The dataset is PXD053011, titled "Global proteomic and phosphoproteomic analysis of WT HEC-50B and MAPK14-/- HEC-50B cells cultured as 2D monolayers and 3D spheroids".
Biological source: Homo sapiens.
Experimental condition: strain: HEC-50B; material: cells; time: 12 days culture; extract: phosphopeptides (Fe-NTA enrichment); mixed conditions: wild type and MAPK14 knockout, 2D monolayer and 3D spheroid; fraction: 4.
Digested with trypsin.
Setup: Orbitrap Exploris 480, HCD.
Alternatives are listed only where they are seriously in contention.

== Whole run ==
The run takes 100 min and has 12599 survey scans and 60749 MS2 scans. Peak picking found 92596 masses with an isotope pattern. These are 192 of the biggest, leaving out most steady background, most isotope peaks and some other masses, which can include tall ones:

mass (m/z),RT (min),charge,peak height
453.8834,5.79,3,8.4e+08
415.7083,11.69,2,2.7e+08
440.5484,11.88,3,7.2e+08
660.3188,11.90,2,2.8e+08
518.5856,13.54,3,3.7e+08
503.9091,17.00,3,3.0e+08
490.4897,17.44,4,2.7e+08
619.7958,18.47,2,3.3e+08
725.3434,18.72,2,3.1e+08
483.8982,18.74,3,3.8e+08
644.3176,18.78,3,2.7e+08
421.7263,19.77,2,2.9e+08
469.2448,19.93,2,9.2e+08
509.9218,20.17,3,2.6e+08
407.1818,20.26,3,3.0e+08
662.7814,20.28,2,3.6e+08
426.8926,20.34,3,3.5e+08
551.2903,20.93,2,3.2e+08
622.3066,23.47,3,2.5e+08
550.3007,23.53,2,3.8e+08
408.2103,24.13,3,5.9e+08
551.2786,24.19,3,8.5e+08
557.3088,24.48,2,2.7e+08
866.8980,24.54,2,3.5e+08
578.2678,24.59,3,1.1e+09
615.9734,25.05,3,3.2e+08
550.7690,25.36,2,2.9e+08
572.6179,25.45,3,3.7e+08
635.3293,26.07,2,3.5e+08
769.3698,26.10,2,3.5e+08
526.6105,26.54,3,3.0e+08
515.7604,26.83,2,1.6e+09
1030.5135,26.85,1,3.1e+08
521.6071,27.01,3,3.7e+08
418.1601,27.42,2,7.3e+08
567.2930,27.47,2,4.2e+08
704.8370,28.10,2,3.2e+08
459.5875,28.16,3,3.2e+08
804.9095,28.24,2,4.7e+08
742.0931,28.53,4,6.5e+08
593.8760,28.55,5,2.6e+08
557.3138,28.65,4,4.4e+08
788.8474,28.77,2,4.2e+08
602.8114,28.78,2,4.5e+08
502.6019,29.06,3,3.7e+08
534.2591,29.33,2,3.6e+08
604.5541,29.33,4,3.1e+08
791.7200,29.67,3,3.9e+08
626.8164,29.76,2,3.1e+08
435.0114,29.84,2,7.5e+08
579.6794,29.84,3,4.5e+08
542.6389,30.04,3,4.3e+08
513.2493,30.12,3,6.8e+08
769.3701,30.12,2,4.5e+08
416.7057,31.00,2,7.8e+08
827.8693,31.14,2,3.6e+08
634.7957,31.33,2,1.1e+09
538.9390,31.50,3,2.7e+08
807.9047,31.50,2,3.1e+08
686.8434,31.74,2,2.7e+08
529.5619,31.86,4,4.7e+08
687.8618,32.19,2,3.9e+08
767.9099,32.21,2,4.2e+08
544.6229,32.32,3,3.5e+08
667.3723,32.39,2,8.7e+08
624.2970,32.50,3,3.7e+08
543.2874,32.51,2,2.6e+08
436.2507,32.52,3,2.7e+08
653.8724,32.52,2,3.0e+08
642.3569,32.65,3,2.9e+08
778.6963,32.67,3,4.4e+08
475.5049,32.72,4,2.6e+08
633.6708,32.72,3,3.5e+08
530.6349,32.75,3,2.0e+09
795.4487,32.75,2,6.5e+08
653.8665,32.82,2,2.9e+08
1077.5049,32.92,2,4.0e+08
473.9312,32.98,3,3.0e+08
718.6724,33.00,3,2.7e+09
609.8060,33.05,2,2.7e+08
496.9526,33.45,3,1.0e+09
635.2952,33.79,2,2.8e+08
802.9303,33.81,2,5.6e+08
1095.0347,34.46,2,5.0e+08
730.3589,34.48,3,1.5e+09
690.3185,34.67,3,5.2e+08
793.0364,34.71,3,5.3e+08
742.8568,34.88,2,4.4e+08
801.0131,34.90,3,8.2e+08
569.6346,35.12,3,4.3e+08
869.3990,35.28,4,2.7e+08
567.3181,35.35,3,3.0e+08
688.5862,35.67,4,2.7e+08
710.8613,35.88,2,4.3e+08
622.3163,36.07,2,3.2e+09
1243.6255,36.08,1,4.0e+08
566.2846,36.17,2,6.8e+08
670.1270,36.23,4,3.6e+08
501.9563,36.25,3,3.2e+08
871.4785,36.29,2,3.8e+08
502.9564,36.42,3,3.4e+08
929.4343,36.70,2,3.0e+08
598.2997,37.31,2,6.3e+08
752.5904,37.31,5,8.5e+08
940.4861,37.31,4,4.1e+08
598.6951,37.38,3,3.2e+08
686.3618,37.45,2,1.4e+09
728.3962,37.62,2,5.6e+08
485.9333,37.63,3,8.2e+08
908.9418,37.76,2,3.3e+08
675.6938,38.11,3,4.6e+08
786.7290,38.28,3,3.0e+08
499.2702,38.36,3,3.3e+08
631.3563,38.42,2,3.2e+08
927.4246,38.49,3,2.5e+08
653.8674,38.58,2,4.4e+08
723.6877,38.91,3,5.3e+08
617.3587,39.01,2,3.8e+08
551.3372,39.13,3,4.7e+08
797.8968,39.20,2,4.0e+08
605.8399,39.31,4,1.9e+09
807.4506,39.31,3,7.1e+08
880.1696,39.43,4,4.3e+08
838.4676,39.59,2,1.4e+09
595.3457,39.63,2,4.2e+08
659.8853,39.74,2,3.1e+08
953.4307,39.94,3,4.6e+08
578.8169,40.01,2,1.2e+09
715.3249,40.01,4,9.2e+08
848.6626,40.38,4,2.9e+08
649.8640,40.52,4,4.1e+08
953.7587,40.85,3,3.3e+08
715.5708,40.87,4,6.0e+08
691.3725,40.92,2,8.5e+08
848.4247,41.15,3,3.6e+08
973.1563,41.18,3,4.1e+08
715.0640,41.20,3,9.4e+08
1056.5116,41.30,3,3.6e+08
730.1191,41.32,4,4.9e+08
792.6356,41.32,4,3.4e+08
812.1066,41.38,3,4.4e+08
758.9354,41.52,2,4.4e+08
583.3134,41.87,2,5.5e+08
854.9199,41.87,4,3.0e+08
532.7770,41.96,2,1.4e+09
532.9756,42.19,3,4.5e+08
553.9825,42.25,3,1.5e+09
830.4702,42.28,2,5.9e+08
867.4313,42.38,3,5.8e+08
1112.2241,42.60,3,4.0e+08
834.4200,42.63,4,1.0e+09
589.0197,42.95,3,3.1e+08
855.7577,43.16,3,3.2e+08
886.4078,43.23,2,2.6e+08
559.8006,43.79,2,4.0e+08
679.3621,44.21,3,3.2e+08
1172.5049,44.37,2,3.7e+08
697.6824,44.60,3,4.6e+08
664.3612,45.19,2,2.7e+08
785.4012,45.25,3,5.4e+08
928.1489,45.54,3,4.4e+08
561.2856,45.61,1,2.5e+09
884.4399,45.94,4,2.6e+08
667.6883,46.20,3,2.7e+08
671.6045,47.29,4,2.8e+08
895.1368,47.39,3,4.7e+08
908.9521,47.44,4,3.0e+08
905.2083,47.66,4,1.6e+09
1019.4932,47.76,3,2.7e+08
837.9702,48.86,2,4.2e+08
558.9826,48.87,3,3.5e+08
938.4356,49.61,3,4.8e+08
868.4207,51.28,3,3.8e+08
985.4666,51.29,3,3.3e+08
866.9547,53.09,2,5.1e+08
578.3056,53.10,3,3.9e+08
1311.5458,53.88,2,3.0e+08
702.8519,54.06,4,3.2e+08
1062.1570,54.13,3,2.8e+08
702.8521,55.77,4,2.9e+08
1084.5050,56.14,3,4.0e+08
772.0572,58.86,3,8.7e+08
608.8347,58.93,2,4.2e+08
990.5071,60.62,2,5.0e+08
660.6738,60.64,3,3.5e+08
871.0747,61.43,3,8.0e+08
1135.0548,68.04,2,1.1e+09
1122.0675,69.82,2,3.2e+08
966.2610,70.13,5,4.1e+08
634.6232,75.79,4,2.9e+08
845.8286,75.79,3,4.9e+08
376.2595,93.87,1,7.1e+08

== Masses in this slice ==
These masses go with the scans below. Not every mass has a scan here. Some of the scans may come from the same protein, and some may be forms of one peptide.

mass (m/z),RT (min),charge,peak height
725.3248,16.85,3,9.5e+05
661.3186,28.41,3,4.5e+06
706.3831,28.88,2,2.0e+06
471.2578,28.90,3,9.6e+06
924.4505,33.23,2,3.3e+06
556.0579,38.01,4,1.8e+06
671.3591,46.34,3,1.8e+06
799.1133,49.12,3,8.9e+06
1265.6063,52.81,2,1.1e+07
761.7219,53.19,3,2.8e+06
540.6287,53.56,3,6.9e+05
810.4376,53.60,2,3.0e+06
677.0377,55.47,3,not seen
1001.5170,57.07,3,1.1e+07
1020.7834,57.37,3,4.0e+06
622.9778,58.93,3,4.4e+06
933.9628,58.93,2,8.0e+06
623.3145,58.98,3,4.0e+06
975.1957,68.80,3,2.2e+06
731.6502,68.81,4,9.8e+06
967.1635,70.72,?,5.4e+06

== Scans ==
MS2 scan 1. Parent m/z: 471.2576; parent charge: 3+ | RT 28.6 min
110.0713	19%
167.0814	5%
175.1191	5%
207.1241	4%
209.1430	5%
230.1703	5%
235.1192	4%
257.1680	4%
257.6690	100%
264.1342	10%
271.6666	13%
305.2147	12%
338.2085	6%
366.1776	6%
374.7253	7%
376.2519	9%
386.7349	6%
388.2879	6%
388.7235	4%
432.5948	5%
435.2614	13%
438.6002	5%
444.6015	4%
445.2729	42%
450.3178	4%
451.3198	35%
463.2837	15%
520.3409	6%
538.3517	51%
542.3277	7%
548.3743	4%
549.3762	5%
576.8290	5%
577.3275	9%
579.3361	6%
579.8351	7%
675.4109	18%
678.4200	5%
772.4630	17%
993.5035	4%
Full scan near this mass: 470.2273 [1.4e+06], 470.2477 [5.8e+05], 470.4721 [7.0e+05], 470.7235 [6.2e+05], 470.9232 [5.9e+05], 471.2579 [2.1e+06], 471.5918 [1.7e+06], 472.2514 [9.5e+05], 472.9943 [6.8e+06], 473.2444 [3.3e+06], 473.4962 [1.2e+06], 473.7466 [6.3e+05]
Peak assignments:
m/z 538.35: y2
m/z 445.27: b2-H3PO4
m/z 451.32: y1
m/z 110.07: H immonium
m/z 675.41: y3
m/z 772.46: y4
m/z 435.26: y5^2
m/z 305.21: intact tag
m/z 376.25: b1
m/z 542.33: b3-H3PO4
m/z 386.73: y4^2
m/z 338.21: y3^2
m/z 520.34: y2-H2O
m/z 438.60: prec-H3PO4^3
m/z 207.12: internal PH-CO
m/z 235.12: internal PH
m/z 388.72: b5-H3PO4^2
Shortlist: {"(tmtpro)-AS(ph)PPHSK(tmtpro)": "very high"}
From: Fibrosin-1-like protein (FBRSL1, Q9HCM7)

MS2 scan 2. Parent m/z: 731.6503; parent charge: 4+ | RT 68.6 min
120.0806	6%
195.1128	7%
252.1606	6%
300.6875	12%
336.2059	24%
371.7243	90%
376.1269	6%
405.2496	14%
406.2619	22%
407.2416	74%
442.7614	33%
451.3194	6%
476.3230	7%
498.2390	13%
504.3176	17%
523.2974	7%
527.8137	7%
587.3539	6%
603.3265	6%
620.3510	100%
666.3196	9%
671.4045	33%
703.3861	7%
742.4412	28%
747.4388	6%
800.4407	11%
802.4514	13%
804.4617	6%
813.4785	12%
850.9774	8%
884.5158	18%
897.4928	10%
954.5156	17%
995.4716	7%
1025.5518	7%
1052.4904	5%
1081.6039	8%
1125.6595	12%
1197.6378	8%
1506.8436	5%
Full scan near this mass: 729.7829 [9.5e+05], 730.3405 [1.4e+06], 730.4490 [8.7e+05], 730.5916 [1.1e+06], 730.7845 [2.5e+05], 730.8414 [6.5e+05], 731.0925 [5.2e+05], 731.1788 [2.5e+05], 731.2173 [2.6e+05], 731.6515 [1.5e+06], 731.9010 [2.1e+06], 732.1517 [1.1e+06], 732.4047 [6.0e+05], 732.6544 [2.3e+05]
Peak assignments:
m/z 620.35: y6
m/z 671.40: b4
m/z 742.44: b5
m/z 406.26: b1
m/z 884.52: b7
m/z 504.32: internal PPPLV
m/z 954.52: y10-H3PO4
m/z 405.25: internal PPPL
m/z 802.45: y17-H3PO4^2
m/z 498.24: y9^2
m/z 813.48: b6
m/z 1125.66: b10
m/z 800.44: y8-H3PO4
m/z 897.49: y9-H3PO4
m/z 1197.64: y13-H3PO4
m/z 850.98: y18-H3PO4^2
m/z 995.47: y9
m/z 523.30: y5
m/z 195.11: internal PP
m/z 703.39: y7-H3PO4
m/z 1025.55: y11-H3PO4
m/z 603.33: y6-NH3
m/z 376.13: internal PPT(ph)
m/z 1052.49: y10
m/z 1506.84: y16-H3PO4
Shortlist: {"(tmtpro)-TPPAAAALGAPPPLVTAAGPPT(ph)PPGPPR": "very high"}
From: Fibrosin-1-like protein (FBRSL1, Q9HCM7)

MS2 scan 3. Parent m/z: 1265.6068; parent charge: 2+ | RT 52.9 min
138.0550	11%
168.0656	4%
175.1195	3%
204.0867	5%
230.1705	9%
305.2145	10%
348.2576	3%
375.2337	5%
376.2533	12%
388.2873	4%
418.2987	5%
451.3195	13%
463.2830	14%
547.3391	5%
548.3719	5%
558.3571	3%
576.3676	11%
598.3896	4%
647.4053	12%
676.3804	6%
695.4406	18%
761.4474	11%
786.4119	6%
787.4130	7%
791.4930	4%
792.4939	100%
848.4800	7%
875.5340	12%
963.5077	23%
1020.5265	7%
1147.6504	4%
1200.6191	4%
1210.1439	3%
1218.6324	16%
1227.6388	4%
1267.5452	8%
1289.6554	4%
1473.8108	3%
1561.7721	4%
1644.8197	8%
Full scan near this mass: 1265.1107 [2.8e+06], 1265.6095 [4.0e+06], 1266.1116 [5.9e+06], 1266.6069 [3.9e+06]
Peak assignments:
m/z 305.21: intact tag
m/z 676.38: b3
m/z 786.41: y7
m/z 418.30: b1
m/z 547.34: b2
m/z 375.23: y3
m/z 175.12: y1
Shortlist: {"(tmtpro)-LEEPTPAPSTSYS(ph)PQADSLR": "low", "(tmtpro)-LEEPT(ph)PAPSTSYSPQADSLR": "very low", "(tmtpro)-LEEPTPAPSTS(ph)YSPQADSLR": "very low", "(tmtpro)-LEEPTPAPS(ph)TSYSPQADSLR": "very low"}
The fragments leave the site open.
From: Tight junction protein 1 (TJP1, Q07157), if the peptide is right

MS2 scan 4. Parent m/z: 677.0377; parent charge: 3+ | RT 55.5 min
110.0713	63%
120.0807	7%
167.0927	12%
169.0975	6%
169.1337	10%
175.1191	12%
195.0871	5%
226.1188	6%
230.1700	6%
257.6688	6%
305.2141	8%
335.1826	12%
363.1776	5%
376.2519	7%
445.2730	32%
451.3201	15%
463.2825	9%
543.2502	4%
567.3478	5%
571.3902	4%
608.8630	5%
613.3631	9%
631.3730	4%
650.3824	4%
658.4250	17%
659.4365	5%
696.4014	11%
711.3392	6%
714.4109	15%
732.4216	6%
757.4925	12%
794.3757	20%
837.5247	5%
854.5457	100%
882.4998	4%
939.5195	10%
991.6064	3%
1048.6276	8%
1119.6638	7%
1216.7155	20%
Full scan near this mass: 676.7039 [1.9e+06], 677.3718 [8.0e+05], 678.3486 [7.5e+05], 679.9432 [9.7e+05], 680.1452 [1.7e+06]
Peak assignments:
m/z 854.55: y8
m/z 110.07: H immonium
m/z 445.27: b2-H3PO4
m/z 1216.72: y12
m/z 794.38: b5-H2O
m/z 658.43: y6
m/z 714.41: b5-H3PO4
m/z 175.12: y1
m/z 757.49: y7
m/z 167.09: internal GH-CO
m/z 939.52: b8-H3PO4
m/z 613.36: b4-H3PO4
m/z 1048.63: y10
m/z 305.21: intact tag
m/z 1119.66: y11
m/z 376.25: b1
m/z 226.12: internal PAG
m/z 711.34: b4
m/z 169.10: internal PA
m/z 608.86: y12^2
m/z 567.35: internal PVSGLL
m/z 363.18: internal PAGH
m/z 195.09: internal GH
m/z 837.52: y8-NH3
m/z 571.39: y5
m/z 882.50: b7-H3PO4
m/z 543.25: b2
m/z 650.38: y13-H2O^2
m/z 991.61: y9
Shortlist: {"(tmtpro)-AS(ph)PATPAGHPVSGLLLR with an M+1 precursor": "very high"}
From: Fibrosin-1-like protein (FBRSL1, Q9HCM7)

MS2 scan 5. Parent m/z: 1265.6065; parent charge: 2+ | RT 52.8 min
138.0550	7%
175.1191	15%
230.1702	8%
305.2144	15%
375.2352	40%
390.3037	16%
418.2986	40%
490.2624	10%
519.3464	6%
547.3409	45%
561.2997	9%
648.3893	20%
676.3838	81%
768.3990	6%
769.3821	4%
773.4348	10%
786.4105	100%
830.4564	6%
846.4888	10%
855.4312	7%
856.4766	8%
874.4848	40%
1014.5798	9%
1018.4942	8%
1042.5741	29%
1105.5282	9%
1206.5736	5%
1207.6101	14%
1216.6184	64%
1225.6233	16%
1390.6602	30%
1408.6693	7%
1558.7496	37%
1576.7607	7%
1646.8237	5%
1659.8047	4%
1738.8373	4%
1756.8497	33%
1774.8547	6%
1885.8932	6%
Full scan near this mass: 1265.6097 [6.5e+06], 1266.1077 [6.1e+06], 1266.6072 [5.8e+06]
Peak assignments:
m/z 786.41: y7
m/z 676.38: b3
m/z 1216.62: prec-H3PO4^2
m/z 547.34: b2
m/z 375.24: y3
m/z 418.30: b1
m/z 874.48: b5
m/z 1558.75: y15-H3PO4
m/z 1756.85: y17-H3PO4
m/z 1390.66: y13-H3PO4
m/z 1042.57: b7
m/z 648.39: a3
m/z 390.30: a1
m/z 305.21: intact tag
m/z 175.12: y1
m/z 846.49: a5
m/z 773.43: b4
m/z 490.26: y4
m/z 1105.53: y10-H3PO4
m/z 1014.58: a7
m/z 561.30: y5
m/z 856.48: b5-H2O
m/z 1018.49: y9-H3PO4
m/z 855.43: y8-H3PO4
m/z 519.35: a2
m/z 768.40: y7-H2O
m/z 1885.89: y18-H3PO4
m/z 1646.82: b13-H3PO4
m/z 1206.57: y11-H3PO4
m/z 769.38: y7-NH3
m/z 1659.80: y16-H3PO4
Shortlist: {"(tmtpro)-LEEPTPAPSTSYS(ph)PQADSLR": "very high"}
From: Tight junction protein 1 (TJP1, Q07157)

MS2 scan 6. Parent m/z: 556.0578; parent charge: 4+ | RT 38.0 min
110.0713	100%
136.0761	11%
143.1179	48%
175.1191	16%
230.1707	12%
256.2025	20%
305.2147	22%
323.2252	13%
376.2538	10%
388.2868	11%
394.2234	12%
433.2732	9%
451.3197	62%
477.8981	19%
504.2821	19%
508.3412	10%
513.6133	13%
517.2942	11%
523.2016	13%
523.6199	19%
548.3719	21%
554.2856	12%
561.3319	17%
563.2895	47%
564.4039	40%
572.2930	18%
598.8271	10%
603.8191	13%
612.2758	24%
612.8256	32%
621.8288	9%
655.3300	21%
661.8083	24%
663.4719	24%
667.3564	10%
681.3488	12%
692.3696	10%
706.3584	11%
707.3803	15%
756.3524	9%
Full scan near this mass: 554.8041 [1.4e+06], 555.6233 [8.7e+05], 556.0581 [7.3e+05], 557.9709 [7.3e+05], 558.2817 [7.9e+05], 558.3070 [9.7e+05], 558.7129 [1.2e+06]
Peak assignments:
m/z 110.07: H immonium
m/z 451.32: y1
m/z 563.29: b7-H3PO4^2
m/z 564.40: y2
m/z 612.83: b8-H3PO4^2
m/z 612.28: b7^2
m/z 661.81: b8^2
m/z 663.47: y3
m/z 305.21: intact tag
m/z 681.35: b9-H3PO4^2
Shortlist: {"(tmtpro)-RQHS(ph)SQDVHVVLK(tmtpro)": "low", "(tmtpro)-RQHSS(ph)QDVHVVLK(tmtpro)": "very low"}
The fragments leave the site open.
From: NSFL1 cofactor p47 (NSFL1C, Q9UNZ2)

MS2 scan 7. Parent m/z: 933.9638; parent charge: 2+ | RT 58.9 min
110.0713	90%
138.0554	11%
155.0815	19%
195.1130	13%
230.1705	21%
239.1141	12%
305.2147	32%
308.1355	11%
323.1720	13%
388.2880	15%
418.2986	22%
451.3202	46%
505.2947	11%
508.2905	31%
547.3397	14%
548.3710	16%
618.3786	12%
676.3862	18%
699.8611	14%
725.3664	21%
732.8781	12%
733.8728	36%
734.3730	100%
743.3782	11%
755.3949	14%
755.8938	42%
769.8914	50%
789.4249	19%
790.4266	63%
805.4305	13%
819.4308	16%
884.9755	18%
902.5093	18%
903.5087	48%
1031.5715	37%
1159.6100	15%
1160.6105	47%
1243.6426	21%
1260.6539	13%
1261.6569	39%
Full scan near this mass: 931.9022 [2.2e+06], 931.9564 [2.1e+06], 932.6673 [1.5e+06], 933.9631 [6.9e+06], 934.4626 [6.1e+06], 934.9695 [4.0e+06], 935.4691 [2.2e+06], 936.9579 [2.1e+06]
Peak assignments:
m/z 734.37: b10-H3PO4^2
m/z 110.07: H immonium
m/z 790.43: b4
m/z 769.89: b11-H3PO4^2
m/z 903.51: b5
m/z 1160.61: b7
m/z 1261.66: b8
m/z 1031.57: b6
m/z 305.21: intact tag
m/z 508.29: y5-H3PO4
m/z 418.30: b1
m/z 1243.64: b8-H2O
m/z 884.98: prec-H3PO4^2
m/z 676.39: b3
m/z 819.43: b12-H3PO4^2
m/z 547.34: b2
m/z 699.86: b9^2
m/z 239.11: internal TH
Shortlist: {"(tmtpro)-LEENLQETHS(ph)AVL": "very high"}
From: Solute carrier family 35 member F2 (SLC35F2, Q8IXU6)

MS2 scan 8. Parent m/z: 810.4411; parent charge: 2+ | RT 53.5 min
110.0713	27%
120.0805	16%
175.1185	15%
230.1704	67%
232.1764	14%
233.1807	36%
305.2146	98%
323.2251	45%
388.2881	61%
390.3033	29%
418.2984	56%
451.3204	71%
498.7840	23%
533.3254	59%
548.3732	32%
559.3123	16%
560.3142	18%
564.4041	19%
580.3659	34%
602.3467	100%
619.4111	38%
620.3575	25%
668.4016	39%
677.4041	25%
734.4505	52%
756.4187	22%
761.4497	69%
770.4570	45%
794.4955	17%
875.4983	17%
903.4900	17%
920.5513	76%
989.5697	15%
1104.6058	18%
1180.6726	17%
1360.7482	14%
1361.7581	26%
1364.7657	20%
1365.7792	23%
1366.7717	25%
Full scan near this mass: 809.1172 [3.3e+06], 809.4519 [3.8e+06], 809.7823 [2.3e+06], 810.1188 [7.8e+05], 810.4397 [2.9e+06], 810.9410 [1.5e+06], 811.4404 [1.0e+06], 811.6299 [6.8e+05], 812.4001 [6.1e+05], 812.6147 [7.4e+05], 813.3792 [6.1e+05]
Peak assignments:
m/z 602.35: b3-H3PO4
m/z 305.21: intact tag
m/z 920.55: y6
m/z 761.45: prec-H3PO4^2
m/z 533.33: b2
m/z 418.30: b1
m/z 734.45: internal PGFK(tmtpro)
m/z 668.40: b7-H3PO4^2
m/z 619.41: y3
m/z 390.30: a1
m/z 756.42: b5-H3PO4
m/z 1104.61: y8-H3PO4
m/z 903.49: b6-H3PO4
m/z 120.08: F immonium
m/z 989.57: y7-H3PO4
Shortlist: {"(tmtpro)-IDS(ph)PGFK(tmtpro)PA": "high"}
From: Tight junction protein 1 (TJP1, Q07157)

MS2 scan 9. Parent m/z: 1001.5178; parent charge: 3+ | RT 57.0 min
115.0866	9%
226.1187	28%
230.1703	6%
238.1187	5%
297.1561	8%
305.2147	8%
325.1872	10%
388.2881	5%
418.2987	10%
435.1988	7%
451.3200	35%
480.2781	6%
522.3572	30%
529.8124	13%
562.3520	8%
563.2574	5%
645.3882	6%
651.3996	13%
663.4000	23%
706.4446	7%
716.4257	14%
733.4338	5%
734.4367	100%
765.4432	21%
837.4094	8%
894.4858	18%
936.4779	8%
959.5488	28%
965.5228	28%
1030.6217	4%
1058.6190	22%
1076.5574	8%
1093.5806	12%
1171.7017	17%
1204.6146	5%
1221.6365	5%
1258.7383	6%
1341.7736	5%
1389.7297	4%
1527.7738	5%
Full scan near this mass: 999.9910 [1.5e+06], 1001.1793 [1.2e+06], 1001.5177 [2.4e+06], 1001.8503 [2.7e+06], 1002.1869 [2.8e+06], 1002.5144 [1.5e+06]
Peak assignments:
m/z 734.44: b5
m/z 451.32: y1
m/z 522.36: y2
m/z 226.12: internal PQ
m/z 965.52: y6
m/z 959.55: b7
m/z 663.40: b4
m/z 1058.62: b8
m/z 765.44: y4
m/z 894.49: y5
m/z 1171.70: b9
m/z 716.43: b5-H2O
m/z 651.40: y3
m/z 1093.58: y7
m/z 418.30: b1
m/z 325.19: internal PQV
m/z 305.21: intact tag
m/z 297.16: internal APQ
m/z 562.35: b3
m/z 1076.56: y7-NH3
m/z 706.44: a5
m/z 645.39: b4-H2O
m/z 1258.74: b10
m/z 1341.77: b11-H2O
m/z 1204.61: y8-NH3
m/z 1221.64: y8
m/z 1030.62: a8
m/z 1389.73: y10
Shortlist: {"(tmtpro)-LGSTAPQVLSTSS(ph)PAQQAENEAK(tmtpro)": "moderate", "(tmtpro)-LGSTAPQVLSTS(ph)SPAQQAENEAK(tmtpro)": "very low", "(tmtpro)-LGSTAPQVLST(ph)SSPAQQAENEAK(tmtpro)": "very low"}
The fragments leave the site open.
From: NSFL1 cofactor p47 (NSFL1C, Q9UNZ2)

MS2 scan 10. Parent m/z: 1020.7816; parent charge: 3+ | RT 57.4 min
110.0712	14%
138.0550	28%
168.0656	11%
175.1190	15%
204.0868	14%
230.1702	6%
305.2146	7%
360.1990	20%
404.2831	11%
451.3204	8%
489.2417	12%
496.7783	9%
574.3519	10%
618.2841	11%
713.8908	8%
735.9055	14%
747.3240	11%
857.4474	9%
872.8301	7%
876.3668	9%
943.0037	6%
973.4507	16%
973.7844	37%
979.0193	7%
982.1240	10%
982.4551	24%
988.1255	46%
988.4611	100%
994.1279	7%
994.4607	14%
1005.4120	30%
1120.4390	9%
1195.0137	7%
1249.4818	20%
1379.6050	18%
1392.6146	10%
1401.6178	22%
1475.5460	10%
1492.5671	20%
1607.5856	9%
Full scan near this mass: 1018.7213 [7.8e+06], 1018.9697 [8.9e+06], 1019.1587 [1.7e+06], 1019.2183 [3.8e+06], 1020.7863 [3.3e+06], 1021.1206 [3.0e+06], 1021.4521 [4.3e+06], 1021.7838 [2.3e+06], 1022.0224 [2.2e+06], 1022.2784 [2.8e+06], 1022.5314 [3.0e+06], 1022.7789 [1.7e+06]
Peak assignments:
m/z 988.46: prec-H3PO4^3 isotope
m/z 988.13: prec-H3PO4^3
m/z 1005.41: y8
m/z 360.20: y3
m/z 1492.57: y12
m/z 1249.48: y10
m/z 175.12: y1
m/z 735.91: b10-H3PO4^2
m/z 110.07: H immonium
m/z 489.24: y4
m/z 618.28: y5
m/z 747.32: y6
m/z 404.28: b1
m/z 1475.55: y12-NH3
m/z 574.35: b3-H3PO4
m/z 876.37: y7
m/z 1607.59: y13
m/z 496.78: b6-H3PO4^2
m/z 1120.44: y9
m/z 857.45: b12-H3PO4^2
m/z 305.21: intact tag
m/z 1195.01: y19^2
m/z 872.83: y14^2
Shortlist: {"(tmtpro)-VTS(ph)FRDLIHDQDEDEEEEEGQR": "moderate", "(tmtpro)-VT(ph)SFRDLIHDQDEDEEEEEGQR": "very low"}
The fragments leave the site open.
From: NSFL1 cofactor p47 (NSFL1C, Q9UNZ2)

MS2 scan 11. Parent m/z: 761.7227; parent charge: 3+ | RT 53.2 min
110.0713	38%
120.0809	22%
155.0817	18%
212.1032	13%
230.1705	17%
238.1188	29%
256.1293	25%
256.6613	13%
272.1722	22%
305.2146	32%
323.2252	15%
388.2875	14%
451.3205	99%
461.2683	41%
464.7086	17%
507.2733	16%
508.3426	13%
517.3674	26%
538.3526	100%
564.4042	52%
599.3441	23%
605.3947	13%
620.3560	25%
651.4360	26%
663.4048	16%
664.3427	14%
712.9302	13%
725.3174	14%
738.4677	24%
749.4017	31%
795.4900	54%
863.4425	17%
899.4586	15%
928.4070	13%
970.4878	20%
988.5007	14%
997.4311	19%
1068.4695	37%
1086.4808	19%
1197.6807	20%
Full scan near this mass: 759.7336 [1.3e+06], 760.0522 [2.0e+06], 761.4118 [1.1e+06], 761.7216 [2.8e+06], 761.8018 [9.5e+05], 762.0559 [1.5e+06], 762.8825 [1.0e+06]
Peak assignments:
m/z 538.35: y2
m/z 451.32: y1
m/z 795.49: y5
m/z 461.27: b2-H3PO4
m/z 1068.47: b8-H2O
m/z 305.21: intact tag
m/z 238.12: internal SAP-H2O
m/z 651.44: y3
m/z 256.13: internal SAP
m/z 738.47: y4
m/z 599.34: y9^2
m/z 120.08: F immonium
m/z 1197.68: y9
m/z 997.43: b7-H2O
m/z 1086.48: b8
m/z 155.08: internal PG
m/z 988.50: b8-H3PO4
m/z 725.32: b4-H2O
m/z 928.41: b6
Shortlist: {"(tmtpro)-SS(ph)PSNASAPGTFGSLSK(tmtpro)": "high", "(tmtpro)-S(ph)SPSNASAPGTFGSLSK(tmtpro)": "very low"}
The fragments leave the site open.
From: Ankyrin repeat and SAM domain-containing protein 4B (ANKS4B, Q8N8V4)

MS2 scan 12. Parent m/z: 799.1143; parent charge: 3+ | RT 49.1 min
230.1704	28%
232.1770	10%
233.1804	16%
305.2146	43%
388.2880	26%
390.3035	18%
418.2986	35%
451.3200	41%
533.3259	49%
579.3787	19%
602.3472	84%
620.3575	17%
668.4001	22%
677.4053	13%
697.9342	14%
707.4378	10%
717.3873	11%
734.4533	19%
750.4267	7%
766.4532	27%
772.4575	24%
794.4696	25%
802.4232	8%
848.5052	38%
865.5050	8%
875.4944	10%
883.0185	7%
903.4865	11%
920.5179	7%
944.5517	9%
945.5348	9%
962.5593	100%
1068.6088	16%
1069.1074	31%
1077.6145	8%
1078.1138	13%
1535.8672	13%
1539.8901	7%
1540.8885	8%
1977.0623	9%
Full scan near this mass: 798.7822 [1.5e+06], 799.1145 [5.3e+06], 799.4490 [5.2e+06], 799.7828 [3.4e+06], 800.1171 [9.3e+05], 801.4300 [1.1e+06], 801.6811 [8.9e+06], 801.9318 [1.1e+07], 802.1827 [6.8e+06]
Peak assignments:
m/z 962.56: y6
m/z 602.35: b3-H3PO4
m/z 533.33: b2
m/z 305.21: intact tag
m/z 451.32: y1
m/z 848.51: y10^2
m/z 418.30: b1
m/z 766.45: prec-H3PO4^3
m/z 794.47: y4
m/z 668.40: b7-H3PO4^2
m/z 579.38: y2
m/z 734.45: internal PGFK(tmtpro)
m/z 390.30: a1
m/z 697.93: y7^2
m/z 717.39: b7^2
m/z 903.49: b6-H3PO4
m/z 707.44: y3
m/z 945.53: y6-NH3
m/z 944.55: y6-H2O
m/z 865.51: y5
m/z 883.02: y11-H3PO4^2
Shortlist: {"(tmtpro)-IDS(ph)PGFK(tmtpro)PASQQK(tmtpro)": "very high"}
From: Tight junction protein 1 (TJP1, Q07157)

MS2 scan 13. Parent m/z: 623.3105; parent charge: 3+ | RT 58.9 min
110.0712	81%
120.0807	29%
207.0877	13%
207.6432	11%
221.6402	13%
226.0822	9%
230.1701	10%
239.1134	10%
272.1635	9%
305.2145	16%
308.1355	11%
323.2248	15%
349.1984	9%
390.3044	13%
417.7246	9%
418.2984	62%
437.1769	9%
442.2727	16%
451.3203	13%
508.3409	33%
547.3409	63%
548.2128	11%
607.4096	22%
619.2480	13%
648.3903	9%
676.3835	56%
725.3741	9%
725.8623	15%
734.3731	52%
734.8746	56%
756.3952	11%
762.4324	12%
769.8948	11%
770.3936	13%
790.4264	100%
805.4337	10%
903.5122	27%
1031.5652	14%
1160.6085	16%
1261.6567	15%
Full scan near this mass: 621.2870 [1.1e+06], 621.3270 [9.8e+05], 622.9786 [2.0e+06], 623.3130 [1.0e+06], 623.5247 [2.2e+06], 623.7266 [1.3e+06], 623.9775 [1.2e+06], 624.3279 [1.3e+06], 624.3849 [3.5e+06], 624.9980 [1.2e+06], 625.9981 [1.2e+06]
Peak assignments:
m/z 790.43: b4
m/z 110.07: H immonium
m/z 547.34: b2
m/z 418.30: b1
m/z 734.87: b10-H3PO4^2 isotope
m/z 676.38: b3
m/z 734.37: b10-H3PO4^2
m/z 903.51: b5
m/z 305.21: intact tag
m/z 1160.61: b7
m/z 1261.66: b8
m/z 1031.57: b6
m/z 390.30: a1
m/z 770.39: b11-H3PO4^2 isotope
m/z 762.43: a4
m/z 769.89: b11-H3PO4^2
m/z 239.11: internal TH
m/z 648.39: a3
Shortlist: {"(tmtpro)-LEENLQETHS(ph)AVL with an M+1 precursor": "high", "(tmtpro)-LEENLQET(ph)HSAVL with an M+1 precursor": "very low"}
The fragments leave the site open.
From: Solute carrier family 35 member F2 (SLC35F2, Q8IXU6)

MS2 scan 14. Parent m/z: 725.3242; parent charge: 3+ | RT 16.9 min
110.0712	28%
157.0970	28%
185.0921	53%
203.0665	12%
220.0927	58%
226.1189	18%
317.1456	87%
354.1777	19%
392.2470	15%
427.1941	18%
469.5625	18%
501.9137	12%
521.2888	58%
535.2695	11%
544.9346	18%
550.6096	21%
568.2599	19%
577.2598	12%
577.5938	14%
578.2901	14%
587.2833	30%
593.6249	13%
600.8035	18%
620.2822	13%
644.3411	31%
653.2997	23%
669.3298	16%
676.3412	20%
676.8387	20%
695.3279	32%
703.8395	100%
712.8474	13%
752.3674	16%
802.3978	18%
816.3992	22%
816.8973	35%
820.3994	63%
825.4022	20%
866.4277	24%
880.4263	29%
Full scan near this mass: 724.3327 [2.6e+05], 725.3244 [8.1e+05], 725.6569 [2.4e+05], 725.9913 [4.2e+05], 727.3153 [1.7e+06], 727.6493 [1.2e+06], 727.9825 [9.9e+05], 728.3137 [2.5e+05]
Peak assignments:
m/z 703.84: b10-H3PO4^2
m/z 317.15: y3
m/z 820.40: b5
m/z 220.09: y2
m/z 521.29: b2
m/z 185.09: internal PS
m/z 816.90: b12-H3PO4^2 isotope
m/z 880.43: b13-H3PO4^2
m/z 157.10: internal PS-CO
m/z 110.07: H immonium
m/z 816.40: b12-H3PO4^2
m/z 354.18: internal PQQ
m/z 600.80: b8^2
m/z 427.19: y4-H2O
m/z 802.40: b5-H2O
m/z 226.12: internal PQ
m/z 752.37: b11-H3PO4^2
m/z 669.33: b9^2
m/z 392.25: b1
m/z 203.07: y2-NH3
Shortlist: {"(tmtpro)-SEPSDHSRHS(ph)PQQPSN": "very high"}
From: Tight junction protein 1 (TJP1, Q07157)

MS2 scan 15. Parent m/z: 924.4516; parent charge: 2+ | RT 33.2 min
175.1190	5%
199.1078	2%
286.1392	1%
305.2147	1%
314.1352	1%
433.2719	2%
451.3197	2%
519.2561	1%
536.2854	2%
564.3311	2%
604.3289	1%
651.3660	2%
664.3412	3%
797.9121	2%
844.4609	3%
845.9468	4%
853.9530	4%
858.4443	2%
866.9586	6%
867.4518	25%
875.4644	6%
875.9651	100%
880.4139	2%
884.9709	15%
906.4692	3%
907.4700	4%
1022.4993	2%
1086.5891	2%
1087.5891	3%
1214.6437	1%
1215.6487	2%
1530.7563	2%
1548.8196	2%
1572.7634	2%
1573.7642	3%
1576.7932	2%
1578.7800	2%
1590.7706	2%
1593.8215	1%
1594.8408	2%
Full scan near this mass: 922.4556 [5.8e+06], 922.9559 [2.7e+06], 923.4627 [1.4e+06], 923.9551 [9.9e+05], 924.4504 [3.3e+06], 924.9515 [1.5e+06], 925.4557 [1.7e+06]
Peak assignments:
m/z 875.46: prec-H3PO4^2
m/z 175.12: y1
m/z 907.47: y7 isotope
m/z 664.34: y5
m/z 906.47: y7
m/z 844.46: b5-H3PO4
m/z 433.27: b1
m/z 536.29: y4
m/z 1215.65: b8-H3PO4 isotope
m/z 1086.59: b7-H3PO4
m/z 519.26: y4-NH3
m/z 1214.64: b8-H3PO4
m/z 305.21: intact tag
Shortlist: {"(tmtpro)-QAS(ph)RDLEQPTYR": "high"}
From: Tight junction protein 1 (TJP1, Q07157)

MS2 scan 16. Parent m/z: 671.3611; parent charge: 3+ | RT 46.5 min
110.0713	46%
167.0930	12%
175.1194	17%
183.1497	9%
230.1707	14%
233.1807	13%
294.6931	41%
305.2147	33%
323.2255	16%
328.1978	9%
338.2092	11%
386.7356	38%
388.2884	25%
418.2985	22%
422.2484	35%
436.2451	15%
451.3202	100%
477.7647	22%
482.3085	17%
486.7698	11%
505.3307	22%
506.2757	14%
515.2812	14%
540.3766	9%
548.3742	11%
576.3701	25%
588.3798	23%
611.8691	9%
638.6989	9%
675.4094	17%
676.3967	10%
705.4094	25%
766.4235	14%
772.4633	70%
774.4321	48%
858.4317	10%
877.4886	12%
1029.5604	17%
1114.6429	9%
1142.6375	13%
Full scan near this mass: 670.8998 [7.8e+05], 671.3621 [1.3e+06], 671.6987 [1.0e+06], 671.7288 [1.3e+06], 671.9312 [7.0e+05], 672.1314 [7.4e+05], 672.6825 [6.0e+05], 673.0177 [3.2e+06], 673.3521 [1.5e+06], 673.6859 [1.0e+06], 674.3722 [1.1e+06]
Peak assignments:
m/z 451.32: y1
m/z 772.46: y4
m/z 774.43: b5-H3PO4
m/z 110.07: H immonium
m/z 294.69: y2^2
m/z 386.74: y4^2
m/z 305.21: intact tag
m/z 705.41: b4
m/z 576.37: b3
m/z 588.38: y2
m/z 418.30: b1
m/z 505.33: b2
m/z 675.41: y3
m/z 1029.56: b8-H3PO4
m/z 1142.64: b9-H3PO4
m/z 548.37: a3
m/z 338.21: y3^2
m/z 638.70: prec-H3PO4^3
Shortlist: {"(tmtpro)-ISAES(ph)PTGLPSHK(tmtpro)": "high"}
From: Synaptotagmin-like protein 4 (SYTL4, Q96C24)

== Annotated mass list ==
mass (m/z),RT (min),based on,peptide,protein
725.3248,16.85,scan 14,(tmtpro)-SEPSDHSRHS(ph)PQQPSN,TJP1
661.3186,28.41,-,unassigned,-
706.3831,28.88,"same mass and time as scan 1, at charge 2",(tmtpro)-AS(ph)PPHSK(tmtpro),FBRSL1
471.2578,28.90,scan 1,(tmtpro)-AS(ph)PPHSK(tmtpro),FBRSL1
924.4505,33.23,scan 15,(tmtpro)-QAS(ph)RDLEQPTYR,TJP1
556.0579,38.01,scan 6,(tmtpro)-RQHS(ph)SQDVHVVLK(tmtpro) (site uncertain),NSFL1C
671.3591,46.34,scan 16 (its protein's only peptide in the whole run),(tmtpro)-ISAES(ph)PTGLPSHK(tmtpro),SYTL4 (rests on one peptide)
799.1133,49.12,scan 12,(tmtpro)-IDS(ph)PGFK(tmtpro)PASQQK(tmtpro),TJP1
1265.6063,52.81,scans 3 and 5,(tmtpro)-LEEPTPAPSTSYS(ph)PQADSLR,TJP1
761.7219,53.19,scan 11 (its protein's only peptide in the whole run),(tmtpro)-SS(ph)PSNASAPGTFGSLSK(tmtpro) (site uncertain),ANKS4B (rests on one peptide)
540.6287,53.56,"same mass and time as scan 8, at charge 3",(tmtpro)-IDS(ph)PGFK(tmtpro)PA,TJP1
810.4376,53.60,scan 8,(tmtpro)-IDS(ph)PGFK(tmtpro)PA,TJP1
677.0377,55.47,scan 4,(tmtpro)-AS(ph)PATPAGHPVSGLLLR with an M+1 precursor,FBRSL1
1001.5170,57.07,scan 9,(tmtpro)-LGSTAPQVLSTSS(ph)PAQQAENEAK(tmtpro) (site uncertain),NSFL1C
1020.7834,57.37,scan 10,(tmtpro)-VTS(ph)FRDLIHDQDEDEEEEEGQR (site uncertain),NSFL1C
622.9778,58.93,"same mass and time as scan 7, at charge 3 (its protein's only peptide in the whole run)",(tmtpro)-LEENLQETHS(ph)AVL,SLC35F2 (rests on one peptide)
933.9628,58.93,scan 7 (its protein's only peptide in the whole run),(tmtpro)-LEENLQETHS(ph)AVL,SLC35F2 (rests on one peptide)
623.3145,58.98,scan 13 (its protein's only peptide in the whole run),(tmtpro)-LEENLQETHS(ph)AVL with an M+1 precursor (site uncertain),SLC35F2 (rests on one peptide)
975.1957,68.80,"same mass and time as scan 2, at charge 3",(tmtpro)-TPPAAAALGAPPPLVTAAGPPT(ph)PPGPPR,FBRSL1
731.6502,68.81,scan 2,(tmtpro)-TPPAAAALGAPPPLVTAAGPPT(ph)PPGPPR,FBRSL1
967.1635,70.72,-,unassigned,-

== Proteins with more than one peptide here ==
- Scans 1, 2 and 4: 3 peptides of Fibrosin-1-like protein (FBRSL1, Q9HCM7). These scans cover residues 789-805, 843-849 and 989-1016 of its 1045 residues.
- Scans 5, 8, 12, 14 and 15: 5 peptides of Tight junction protein 1 (TJP1, Q07157). These scans cover residues 320-335, 910-922, 956-975 and 1049-1060 of its 1748 residues. Scan 3 may belong here too.
- Scans 6, 9 and 10: 3 peptides of NSFL1 cofactor p47 (NSFL1C, Q9UNZ2). These scans cover residues 72-93, 173-185 and 260-282 of its 370 residues.